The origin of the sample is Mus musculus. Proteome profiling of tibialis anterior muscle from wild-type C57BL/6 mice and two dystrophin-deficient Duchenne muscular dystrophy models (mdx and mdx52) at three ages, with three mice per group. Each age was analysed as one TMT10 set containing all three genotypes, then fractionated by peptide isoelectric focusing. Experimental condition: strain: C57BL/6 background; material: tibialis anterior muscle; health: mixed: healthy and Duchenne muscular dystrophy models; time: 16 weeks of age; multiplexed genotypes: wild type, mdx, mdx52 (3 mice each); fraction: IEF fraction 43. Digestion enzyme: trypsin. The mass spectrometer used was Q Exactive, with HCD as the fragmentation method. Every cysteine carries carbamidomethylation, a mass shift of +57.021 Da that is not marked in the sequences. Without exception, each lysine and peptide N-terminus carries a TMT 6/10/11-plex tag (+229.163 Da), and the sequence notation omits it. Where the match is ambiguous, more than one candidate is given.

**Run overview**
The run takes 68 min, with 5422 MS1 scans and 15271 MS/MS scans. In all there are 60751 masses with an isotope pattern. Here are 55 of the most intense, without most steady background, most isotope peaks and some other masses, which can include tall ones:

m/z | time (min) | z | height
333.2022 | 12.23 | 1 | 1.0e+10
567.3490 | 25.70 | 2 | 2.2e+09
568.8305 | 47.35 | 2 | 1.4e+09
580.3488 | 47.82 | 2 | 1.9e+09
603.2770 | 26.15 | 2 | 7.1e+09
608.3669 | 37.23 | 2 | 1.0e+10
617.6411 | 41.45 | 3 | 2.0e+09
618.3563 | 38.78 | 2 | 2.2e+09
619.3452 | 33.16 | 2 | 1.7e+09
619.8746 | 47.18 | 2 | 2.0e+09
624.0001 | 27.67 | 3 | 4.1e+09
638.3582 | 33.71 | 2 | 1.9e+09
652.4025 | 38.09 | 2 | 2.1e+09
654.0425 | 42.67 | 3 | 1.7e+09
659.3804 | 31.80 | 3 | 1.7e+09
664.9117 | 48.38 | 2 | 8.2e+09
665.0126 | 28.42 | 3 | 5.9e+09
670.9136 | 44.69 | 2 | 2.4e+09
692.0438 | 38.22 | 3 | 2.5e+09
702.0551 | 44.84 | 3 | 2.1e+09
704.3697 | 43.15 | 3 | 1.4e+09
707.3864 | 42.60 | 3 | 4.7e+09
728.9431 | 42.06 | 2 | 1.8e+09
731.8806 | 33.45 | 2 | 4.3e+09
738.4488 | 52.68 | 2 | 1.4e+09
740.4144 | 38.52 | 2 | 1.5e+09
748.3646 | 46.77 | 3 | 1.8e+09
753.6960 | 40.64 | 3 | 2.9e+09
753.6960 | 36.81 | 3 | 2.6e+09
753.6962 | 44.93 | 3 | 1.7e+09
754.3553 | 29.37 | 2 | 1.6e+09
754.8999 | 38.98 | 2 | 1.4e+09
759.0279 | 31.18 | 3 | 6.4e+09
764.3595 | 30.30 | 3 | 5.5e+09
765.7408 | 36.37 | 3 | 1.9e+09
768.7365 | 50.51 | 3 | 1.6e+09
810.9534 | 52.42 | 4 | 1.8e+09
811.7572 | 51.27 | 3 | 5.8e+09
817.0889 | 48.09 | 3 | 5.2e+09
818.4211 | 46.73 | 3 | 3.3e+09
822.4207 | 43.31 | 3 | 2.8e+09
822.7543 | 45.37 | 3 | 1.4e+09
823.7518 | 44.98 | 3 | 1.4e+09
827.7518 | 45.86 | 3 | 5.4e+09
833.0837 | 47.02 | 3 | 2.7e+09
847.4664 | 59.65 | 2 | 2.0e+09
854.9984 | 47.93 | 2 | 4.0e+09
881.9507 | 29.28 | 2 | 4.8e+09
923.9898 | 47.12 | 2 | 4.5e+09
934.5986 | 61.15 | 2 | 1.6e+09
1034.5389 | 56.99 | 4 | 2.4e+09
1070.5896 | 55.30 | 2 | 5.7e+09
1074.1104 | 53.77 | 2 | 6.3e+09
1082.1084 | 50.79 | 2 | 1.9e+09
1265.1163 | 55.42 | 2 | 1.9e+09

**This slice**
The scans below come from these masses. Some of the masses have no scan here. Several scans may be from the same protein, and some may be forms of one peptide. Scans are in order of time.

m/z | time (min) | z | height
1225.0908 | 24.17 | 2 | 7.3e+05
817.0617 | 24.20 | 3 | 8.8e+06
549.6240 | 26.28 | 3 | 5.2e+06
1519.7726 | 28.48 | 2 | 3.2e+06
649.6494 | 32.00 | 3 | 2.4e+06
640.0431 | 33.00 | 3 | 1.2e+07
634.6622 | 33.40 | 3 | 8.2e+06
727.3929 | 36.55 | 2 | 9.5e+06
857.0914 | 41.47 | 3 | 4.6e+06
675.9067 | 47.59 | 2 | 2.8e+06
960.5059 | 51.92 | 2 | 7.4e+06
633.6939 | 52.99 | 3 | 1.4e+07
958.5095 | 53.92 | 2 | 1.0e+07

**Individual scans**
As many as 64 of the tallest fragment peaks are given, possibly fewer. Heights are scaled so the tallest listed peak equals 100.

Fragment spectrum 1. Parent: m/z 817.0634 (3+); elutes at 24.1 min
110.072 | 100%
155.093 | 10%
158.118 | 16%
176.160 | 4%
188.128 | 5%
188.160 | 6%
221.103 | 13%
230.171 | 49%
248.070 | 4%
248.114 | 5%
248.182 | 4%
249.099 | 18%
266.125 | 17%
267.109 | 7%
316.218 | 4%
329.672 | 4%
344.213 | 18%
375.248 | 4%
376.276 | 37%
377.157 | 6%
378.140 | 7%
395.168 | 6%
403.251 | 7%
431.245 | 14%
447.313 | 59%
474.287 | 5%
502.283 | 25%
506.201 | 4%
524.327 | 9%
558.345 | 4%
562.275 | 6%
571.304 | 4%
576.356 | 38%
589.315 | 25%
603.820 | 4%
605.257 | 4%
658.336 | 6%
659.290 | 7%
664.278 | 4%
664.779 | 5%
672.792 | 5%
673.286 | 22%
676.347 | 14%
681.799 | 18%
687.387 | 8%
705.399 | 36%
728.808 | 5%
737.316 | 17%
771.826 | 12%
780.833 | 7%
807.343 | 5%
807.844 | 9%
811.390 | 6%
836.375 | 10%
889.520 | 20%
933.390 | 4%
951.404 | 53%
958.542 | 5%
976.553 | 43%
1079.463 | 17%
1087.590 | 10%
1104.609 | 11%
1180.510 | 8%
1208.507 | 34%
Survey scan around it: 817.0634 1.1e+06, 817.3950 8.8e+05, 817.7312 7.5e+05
Matched peaks: 110.072 -> immonium H | 230.171 -> intact tag | 248.070 -> int SC | 249.099 -> int EH-18 | 266.125 -> int HQ | 267.109 -> int EH | 316.218 -> a1 | 344.213 -> b1 | 376.276 -> y1 | 377.157 -> int QEH-18 | 395.168 -> int QEH | 403.251 -> a2 | 431.245 -> b2 | 447.313 -> y2 | 474.287 -> a3 | 502.283 -> b3 | 558.345 -> y3-18 | 571.304 -> b4-18 | 576.356 -> y3 | 589.315 -> b4 | 658.336 -> b5-18 | 664.278 -> b10-18^2 | 664.779 -> b10-17^2 | 673.286 -> b10^2 | 676.347 -> b5 | 687.387 -> y4-18 | 705.399 -> y4 | 728.808 -> b11-17^2 | 737.316 -> b11^2 | 771.826 -> b12-18^2 | 780.833 -> b12^2 | 807.343 -> b13-18^2 | 807.844 -> b13-17^2 | 811.390 -> precursor-17^3 | 836.375 -> b6 | 889.520 -> y6 | 933.390 -> b7-18 | 951.404 -> b7 | 958.542 -> y7-18 | 976.553 -> y7 | 1079.463 -> b8 | 1087.590 -> y8-17 | 1104.609 -> y8 | 1180.510 -> a9 | 1208.507 -> b9
Sequence: NSASSCDQEHQSALEEAK
Match confidence: 99%

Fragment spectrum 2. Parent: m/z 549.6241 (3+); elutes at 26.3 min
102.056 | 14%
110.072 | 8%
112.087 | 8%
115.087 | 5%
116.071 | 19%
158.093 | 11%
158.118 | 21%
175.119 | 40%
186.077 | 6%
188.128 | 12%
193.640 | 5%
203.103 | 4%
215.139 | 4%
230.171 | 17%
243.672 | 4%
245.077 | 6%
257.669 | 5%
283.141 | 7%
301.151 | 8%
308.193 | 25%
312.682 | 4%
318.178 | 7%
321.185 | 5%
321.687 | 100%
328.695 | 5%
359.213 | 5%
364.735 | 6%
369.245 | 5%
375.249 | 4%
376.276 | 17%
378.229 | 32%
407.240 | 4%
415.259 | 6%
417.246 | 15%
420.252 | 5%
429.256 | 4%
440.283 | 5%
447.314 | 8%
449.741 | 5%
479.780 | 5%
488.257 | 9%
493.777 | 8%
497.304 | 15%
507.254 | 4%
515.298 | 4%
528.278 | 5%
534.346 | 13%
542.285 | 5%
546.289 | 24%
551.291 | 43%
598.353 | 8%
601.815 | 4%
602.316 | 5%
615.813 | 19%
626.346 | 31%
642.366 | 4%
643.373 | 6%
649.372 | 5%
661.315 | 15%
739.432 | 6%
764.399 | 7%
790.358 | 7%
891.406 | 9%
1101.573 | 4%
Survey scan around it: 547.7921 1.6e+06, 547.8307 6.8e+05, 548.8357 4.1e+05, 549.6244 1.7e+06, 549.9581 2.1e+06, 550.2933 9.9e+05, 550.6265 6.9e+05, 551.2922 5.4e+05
Matched peaks: 102.056 -> immonium E | 112.087 -> immonium R-17 | 158.093 -> y1-17 | 175.119 -> y1 | 193.640 -> b1^2 | 215.139 -> int LT | 230.171 -> intact tag | 245.077 -> int ED | 257.669 -> b3^2 | 301.151 -> y2-17 | 318.178 -> y2 | 417.246 -> y3 | 420.252 -> b6-18^2 | 429.256 -> b6^2 | 440.283 -> b2-17 | 493.777 -> b7^2 | 497.304 -> b3-17 | 528.278 -> y4-18 | 542.285 -> b8-18^2 | 546.289 -> y4 | 551.291 -> b8^2 | 615.813 -> b9^2 | 626.346 -> b4-17 | 643.373 -> b4 | 661.315 -> y5 | 739.432 -> b5-17 | 790.358 -> y6 | 891.406 -> y7 | 1101.573 -> b8
Sequence: RAGELTEDEVE[Methyl]R
Match confidence: 90%

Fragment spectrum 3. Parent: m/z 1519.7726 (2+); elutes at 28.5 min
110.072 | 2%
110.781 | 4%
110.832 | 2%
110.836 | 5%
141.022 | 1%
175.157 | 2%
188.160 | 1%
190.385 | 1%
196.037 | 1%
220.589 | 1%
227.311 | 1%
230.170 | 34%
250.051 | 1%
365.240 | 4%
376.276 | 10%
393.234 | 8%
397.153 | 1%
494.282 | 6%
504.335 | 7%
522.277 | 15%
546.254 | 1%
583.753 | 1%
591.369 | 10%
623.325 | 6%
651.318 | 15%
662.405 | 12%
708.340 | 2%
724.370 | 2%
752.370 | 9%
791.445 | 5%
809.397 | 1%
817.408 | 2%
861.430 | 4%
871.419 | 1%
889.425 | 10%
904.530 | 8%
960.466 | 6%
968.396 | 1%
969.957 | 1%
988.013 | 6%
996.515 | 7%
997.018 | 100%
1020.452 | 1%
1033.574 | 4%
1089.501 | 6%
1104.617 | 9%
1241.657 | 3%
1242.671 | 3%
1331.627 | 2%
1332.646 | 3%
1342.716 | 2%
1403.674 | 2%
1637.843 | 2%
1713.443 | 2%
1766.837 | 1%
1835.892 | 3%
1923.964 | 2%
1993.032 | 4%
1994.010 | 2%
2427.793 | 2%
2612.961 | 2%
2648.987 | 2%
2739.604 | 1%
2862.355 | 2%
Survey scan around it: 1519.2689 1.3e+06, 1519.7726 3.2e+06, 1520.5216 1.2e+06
Matched peaks: nothing assigned
Sequence: no confident match

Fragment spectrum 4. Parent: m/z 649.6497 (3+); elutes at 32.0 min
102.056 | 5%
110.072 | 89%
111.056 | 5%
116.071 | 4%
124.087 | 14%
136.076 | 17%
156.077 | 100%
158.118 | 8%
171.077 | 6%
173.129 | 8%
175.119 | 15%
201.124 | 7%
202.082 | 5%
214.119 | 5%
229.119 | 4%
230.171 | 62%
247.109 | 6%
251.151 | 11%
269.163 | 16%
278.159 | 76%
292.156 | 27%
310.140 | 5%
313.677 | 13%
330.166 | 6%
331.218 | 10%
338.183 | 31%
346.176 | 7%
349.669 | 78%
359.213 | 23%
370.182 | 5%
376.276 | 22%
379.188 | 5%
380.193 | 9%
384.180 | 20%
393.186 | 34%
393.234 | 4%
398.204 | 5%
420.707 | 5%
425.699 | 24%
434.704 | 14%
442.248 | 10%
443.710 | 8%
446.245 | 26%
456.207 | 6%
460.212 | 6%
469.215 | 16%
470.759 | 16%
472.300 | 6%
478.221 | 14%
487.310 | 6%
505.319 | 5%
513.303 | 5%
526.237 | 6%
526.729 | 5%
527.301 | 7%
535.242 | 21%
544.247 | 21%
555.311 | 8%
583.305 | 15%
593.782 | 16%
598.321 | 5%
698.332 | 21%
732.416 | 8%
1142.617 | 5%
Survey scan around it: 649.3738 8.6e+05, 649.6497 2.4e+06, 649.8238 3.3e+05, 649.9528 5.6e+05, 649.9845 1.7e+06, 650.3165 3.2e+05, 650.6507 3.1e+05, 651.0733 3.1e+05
Matched peaks: 102.056 -> immonium E | 110.072 -> immonium H | 136.076 -> immonium Y | 156.077 -> y1 | 173.129 -> int TV-28 | 201.124 -> int TV | 202.082 -> int SN | 214.119 -> int NV | 229.119 -> int VE | 230.171 -> intact tag | 251.151 -> y2-18 | 269.163 -> y2 | 292.156 -> b3^2 | 330.166 -> int TVE | 331.218 -> a1 | 349.669 -> b4^2 | 359.213 -> b1 | 380.193 -> y3-18 | 384.180 -> b5-18^2 | 393.186 -> b5^2 | 398.204 -> y3 | 434.704 -> b6-18^2 | 443.710 -> b6^2 | 446.245 -> b2 | 478.221 -> b7-18^2 | 535.242 -> b8-18^2 | 544.247 -> b8^2 | 555.311 -> a3 | 583.305 -> b3 | 593.782 -> b9^2 | 598.321 -> y5 | 698.332 -> b4
Sequence: ESHDSTSNVYTVELH
Match confidence: 99%

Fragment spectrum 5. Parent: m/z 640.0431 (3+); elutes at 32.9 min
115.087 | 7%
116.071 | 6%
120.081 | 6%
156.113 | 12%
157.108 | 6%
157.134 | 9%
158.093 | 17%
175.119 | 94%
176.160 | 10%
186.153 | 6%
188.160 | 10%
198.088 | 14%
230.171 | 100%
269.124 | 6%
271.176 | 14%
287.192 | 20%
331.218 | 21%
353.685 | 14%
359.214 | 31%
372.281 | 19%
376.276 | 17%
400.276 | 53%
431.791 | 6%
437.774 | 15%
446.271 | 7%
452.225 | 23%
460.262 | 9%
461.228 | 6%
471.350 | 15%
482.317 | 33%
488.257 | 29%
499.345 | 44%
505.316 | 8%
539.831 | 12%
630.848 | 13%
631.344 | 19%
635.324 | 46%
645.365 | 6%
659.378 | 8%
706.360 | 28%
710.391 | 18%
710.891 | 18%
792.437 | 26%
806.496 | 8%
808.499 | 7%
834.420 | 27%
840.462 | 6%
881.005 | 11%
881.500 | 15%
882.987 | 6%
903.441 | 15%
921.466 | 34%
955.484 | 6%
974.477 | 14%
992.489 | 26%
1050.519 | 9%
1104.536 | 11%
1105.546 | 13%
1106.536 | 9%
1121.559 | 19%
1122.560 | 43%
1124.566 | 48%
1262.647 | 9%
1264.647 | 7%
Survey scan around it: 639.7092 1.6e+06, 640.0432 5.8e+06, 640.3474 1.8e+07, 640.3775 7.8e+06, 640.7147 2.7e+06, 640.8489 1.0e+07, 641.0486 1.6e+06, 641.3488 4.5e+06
Matched peaks: 230.171 -> intact tag | 287.192 -> b1 | 372.281 -> a2 | 376.276 -> y1 | 400.276 -> b2 | 431.791 -> y3^2 | 471.350 -> a3 | 482.317 -> y4^2 | 499.345 -> b3 | 505.316 -> y2 | 539.831 -> y5^2 | 710.391 -> y8^2 | 710.891 -> y8^2 M+1 | 840.462 -> b6
Sequence: GLVPEDDTKEK
Match confidence: 99%

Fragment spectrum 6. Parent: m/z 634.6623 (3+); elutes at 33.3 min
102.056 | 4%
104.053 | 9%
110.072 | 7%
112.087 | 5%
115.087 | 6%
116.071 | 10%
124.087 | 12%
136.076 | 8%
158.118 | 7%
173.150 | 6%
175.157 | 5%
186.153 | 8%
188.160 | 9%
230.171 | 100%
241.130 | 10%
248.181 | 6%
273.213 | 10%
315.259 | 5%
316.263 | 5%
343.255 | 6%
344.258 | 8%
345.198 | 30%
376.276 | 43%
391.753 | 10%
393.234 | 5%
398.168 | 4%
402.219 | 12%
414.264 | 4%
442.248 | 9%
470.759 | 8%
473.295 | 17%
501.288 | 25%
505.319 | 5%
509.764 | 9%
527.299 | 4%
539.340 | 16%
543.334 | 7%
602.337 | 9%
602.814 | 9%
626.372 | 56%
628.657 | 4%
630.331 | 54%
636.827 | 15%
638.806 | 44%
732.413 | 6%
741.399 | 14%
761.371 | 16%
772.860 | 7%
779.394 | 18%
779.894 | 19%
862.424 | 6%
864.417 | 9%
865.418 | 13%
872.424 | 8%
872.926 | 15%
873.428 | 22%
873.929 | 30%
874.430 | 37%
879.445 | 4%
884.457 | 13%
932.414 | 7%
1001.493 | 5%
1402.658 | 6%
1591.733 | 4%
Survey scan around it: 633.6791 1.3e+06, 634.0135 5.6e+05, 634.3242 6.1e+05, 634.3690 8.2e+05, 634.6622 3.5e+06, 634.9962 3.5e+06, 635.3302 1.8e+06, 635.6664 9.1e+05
Matched peaks: 102.056 -> immonium E | 104.053 -> immonium M | 112.087 -> immonium R-17 | 136.076 -> immonium Y | 230.171 -> intact tag | 345.198 -> b1 | 376.276 -> y1 | 402.219 -> b2 | 473.295 -> a3 | 501.288 -> b3 | 509.764 -> b7^2 | 539.340 -> y2 | 602.337 -> a4 | 626.372 -> y3 | 628.657 -> precursor-18^3 | 630.331 -> b4 | 636.827 -> y8^2 | 638.806 -> b9^2 | 741.399 -> y4 | 761.371 -> b5 | 779.394 -> y11^2 | 779.894 -> y11^2 M+1 | 862.424 -> b6 | 884.457 -> y5 | 1001.493 -> b7-17
Sequence: DGVEMTRE[Methyl]DSYK
Match confidence: 90%

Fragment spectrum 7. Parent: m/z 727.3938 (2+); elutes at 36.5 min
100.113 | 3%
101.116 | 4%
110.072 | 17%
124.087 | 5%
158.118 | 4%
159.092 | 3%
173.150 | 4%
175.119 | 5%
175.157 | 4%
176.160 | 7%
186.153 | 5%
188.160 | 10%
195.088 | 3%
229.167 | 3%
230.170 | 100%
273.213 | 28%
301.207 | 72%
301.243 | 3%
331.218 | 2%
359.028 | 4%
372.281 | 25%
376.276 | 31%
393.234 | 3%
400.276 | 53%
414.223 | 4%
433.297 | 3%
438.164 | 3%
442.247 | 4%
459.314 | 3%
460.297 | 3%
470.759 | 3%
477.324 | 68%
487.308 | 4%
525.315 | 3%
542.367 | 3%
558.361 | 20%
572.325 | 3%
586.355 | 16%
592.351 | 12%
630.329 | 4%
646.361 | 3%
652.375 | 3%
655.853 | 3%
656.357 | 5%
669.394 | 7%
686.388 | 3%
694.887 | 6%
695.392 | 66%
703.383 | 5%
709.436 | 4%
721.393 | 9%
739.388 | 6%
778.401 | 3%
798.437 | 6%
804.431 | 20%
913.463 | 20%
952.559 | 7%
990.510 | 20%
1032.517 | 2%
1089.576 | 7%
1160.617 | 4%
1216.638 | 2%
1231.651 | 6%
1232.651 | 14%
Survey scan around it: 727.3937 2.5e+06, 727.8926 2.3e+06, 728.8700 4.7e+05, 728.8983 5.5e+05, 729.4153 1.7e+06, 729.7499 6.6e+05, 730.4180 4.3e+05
Matched peaks: 159.092 -> immonium W | 230.170 -> intact tag | 273.213 -> a1 | 301.207 -> b1 | 372.281 -> a2 | 376.276 -> y1 | 400.276 -> b2 | 459.314 -> y2-18 | 460.297 -> y2-17 | 477.324 -> y2 | 558.361 -> a3 | 586.355 -> b3 | 592.351 -> y3 | 669.394 -> b4-64 | 695.392 -> precursor-64^2 | 703.383 -> y4-18 | 721.393 -> y4 | 798.437 -> b5-64 | 804.431 -> y5-64 | 913.463 -> b6-64 | 990.510 -> y6-64 | 1089.576 -> y7-64
Sequence: AVWM[Oxidation]EDTK
Match confidence: 99%

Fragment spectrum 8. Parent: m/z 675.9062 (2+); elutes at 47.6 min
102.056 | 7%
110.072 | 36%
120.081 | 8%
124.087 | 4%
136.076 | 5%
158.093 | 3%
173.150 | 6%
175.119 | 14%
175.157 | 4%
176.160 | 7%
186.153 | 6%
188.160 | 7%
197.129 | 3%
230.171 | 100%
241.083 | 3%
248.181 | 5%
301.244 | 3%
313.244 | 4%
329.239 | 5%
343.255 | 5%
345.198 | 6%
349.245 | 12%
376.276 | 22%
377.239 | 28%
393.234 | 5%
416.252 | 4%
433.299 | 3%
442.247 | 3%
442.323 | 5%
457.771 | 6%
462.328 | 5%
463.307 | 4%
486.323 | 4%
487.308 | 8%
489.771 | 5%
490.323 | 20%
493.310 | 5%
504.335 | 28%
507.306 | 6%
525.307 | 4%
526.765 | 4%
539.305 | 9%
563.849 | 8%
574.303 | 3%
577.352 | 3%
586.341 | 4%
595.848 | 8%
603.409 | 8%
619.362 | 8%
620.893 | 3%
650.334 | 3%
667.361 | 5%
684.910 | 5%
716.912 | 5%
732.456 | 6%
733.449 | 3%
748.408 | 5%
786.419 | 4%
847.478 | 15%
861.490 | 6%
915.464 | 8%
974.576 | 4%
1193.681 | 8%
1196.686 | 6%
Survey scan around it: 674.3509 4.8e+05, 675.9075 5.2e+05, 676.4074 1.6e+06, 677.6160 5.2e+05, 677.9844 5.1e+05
Matched peaks: 102.056 -> immonium E | 120.081 -> immonium F | 230.171 -> intact tag | 349.245 -> a1 | 376.276 -> y1 | 377.239 -> b1 | 462.328 -> a2 | 486.323 -> y2-18 | 487.308 -> y2-17 | 490.323 -> b2 | 504.335 -> y2 | 603.409 -> b3 | 619.362 -> y3 | 732.456 -> b4 | 748.408 -> y4 | 847.478 -> b5 | 861.490 -> y5 | 974.576 -> y6
Sequence: FLLEDQK
Match confidence: 99%

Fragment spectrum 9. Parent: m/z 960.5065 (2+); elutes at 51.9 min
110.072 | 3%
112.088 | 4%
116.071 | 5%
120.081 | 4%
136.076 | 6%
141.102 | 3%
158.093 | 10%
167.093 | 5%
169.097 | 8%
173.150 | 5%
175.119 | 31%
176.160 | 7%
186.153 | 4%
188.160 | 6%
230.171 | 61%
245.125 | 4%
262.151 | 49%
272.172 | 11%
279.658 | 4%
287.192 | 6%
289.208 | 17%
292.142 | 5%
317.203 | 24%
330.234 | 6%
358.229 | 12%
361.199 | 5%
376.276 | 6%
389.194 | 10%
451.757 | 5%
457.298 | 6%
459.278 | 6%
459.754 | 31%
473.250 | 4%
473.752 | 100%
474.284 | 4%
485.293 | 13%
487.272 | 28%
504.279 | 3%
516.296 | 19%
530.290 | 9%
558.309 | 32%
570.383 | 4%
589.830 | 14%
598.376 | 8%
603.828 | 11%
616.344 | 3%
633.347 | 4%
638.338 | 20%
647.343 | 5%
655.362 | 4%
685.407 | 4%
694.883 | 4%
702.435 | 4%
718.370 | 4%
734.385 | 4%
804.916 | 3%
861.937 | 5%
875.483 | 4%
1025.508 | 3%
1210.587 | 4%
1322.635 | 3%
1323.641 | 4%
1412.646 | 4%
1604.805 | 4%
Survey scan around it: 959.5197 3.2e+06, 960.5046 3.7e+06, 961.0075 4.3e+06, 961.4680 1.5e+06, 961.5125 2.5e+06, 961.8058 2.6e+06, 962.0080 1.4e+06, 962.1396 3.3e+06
Matched peaks: 112.088 -> immonium R-17 | 158.093 -> y1-17 | 175.119 -> y1 | 230.171 -> intact tag | 245.125 -> y2-17 | 262.151 -> y2 | 289.208 -> a1 | 317.203 -> b1 | 457.298 -> a3 | 485.293 -> b3 | 570.383 -> a4 | 598.376 -> b4 | 685.407 -> b5 | 718.370 -> y6 | 875.483 -> b6 | 1322.635 -> y11 | 1323.641 -> y11 M+1
Sequence: SPAISW[Trp->Kynurenin]VNNLEVDSR
Match confidence: 90%

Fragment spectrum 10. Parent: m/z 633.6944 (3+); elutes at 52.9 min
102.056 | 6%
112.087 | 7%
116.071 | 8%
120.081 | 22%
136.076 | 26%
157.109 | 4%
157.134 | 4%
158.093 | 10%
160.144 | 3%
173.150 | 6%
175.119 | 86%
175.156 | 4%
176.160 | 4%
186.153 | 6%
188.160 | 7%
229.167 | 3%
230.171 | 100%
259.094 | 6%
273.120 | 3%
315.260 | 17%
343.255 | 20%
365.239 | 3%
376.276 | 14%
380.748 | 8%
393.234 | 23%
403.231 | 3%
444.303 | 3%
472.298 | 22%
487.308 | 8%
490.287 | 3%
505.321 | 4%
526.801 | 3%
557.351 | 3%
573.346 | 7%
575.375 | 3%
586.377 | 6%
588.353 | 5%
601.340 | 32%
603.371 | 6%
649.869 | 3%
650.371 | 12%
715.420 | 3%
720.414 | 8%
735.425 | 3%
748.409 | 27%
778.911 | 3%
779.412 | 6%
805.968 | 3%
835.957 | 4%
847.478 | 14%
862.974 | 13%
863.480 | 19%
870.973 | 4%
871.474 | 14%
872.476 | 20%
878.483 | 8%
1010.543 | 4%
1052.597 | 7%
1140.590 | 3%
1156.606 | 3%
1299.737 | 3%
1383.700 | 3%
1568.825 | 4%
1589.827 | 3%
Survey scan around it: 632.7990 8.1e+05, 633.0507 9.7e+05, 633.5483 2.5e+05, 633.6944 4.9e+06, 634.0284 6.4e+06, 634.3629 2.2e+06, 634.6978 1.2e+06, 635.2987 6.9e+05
Matched peaks: 102.056 -> immonium E | 112.087 -> immonium R-17 | 120.081 -> immonium F | 136.076 -> immonium Y | 157.109 -> y1-18 | 158.093 -> y1-17 | 175.119 -> y1 | 230.171 -> intact tag | 259.094 -> int EE | 273.120 -> y2-17 | 315.260 -> a1 | 343.255 -> b1 | 380.748 -> y4^2 | 403.231 -> y3 | 444.303 -> a2 | 472.298 -> b2 | 487.308 -> int EK | 526.801 -> y6^2 | 573.346 -> a3 | 586.377 -> int KLD | 601.340 -> b3 | 649.869 -> y8^2 | 650.371 -> int YEK | 715.420 -> int EKLD | 720.414 -> a4 | 748.409 -> b4 | 778.911 -> y10^2 | 847.478 -> b5 | 862.974 -> b10^2 | 863.480 -> b10^2 M+1 | 1010.543 -> b6 | 1052.597 -> y6
Sequence: IEEFVYEKLDR
Match confidence: 99%

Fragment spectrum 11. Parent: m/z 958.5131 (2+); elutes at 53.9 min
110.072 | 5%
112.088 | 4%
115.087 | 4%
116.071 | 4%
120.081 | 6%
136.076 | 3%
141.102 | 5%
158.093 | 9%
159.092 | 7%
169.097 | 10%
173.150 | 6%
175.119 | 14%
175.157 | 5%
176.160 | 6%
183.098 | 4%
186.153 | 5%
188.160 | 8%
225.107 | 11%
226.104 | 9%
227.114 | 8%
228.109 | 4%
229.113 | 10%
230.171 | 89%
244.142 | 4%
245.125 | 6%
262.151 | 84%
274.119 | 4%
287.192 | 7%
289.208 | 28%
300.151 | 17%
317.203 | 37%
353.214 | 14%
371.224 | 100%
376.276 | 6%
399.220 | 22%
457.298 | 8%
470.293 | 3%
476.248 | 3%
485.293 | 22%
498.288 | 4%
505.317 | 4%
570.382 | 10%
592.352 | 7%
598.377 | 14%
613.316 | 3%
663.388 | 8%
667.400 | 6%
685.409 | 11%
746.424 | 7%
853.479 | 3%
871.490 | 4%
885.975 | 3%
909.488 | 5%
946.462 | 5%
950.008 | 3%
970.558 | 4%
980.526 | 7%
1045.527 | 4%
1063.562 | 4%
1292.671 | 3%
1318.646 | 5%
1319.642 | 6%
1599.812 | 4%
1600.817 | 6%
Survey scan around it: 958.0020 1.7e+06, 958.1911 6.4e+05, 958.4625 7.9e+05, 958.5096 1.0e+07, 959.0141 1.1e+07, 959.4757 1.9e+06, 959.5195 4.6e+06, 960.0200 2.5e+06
Relative to scan 9, the neutral mass is about 3.99 Da lighter. The peaks in common include that scan's b1, b3, b4, b5, y1 and y2. Shifted by that mass: scan 9's b6 to 871.490, y11 to 1318.646.
Matched peaks: 112.088 -> immonium R-17 | 158.093 -> y1-17 | 159.092 -> immonium W | 175.119 -> y1 | 230.171 -> intact tag | 244.142 -> y2-18 | 245.125 -> y2-17 | 262.151 -> y2 | 289.208 -> a1 | 317.203 -> b1 | 457.298 -> a3 | 476.248 -> y4 | 485.293 -> b3 | 570.382 -> a4 | 598.377 -> b4 | 667.400 -> b5-18 | 685.409 -> b5 | 853.479 -> b6-18 | 871.490 -> b6 | 946.462 -> y8 | 970.558 -> b7 | 1045.527 -> y9 | 1318.646 -> y11 | 1319.642 -> y11 M+1 | 1599.812 -> y14 | 1600.817 -> y14 M+1
Sequence: SPAISWVNNLEVDSR
Match confidence: 99%

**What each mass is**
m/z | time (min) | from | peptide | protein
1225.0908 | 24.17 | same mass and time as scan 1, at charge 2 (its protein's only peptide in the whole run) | NSASSCDQEHQSALEEAK | Smoc2 (rests on one peptide)
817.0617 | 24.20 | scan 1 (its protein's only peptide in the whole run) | NSASSCDQEHQSALEEAK | Smoc2 (rests on one peptide)
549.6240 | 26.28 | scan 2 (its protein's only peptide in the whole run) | RAGELTEDEVE[Methyl]R | Rps18 (rests on one peptide)
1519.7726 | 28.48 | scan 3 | unknown | -
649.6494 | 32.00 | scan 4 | ESHDSTSNVYTVELH | Mybpc2
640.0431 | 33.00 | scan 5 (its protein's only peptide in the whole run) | GLVPEDDTKEK | Sf3a1 (rests on one peptide)
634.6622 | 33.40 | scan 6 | DGVEMTRE[Methyl]DSYK | Mybpc2
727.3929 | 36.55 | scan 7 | AVWM[Oxidation]EDTK | Acot9 (or a close relative)
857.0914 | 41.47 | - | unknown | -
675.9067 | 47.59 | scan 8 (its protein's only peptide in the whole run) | FLLEDQK | Tubgcp6 (rests on one peptide)
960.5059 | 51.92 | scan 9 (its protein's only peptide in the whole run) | SPAISW[Trp->Kynurenin]VNNLEVDSR | Uggt1 (rests on one peptide)
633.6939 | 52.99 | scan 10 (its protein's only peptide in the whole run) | IEEFVYEKLDR | Sh3glb1 (rests on one peptide)
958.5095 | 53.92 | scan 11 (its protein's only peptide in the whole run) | SPAISWVNNLEVDSR | Uggt1 (rests on one peptide)

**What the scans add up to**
- Scans 4 and 6: 2 peptides of Myosin-binding protein C, fast-type (Mybpc2, Q5XKE0). These scans cover residues 104-118 and 376-387 of its 1136 residues.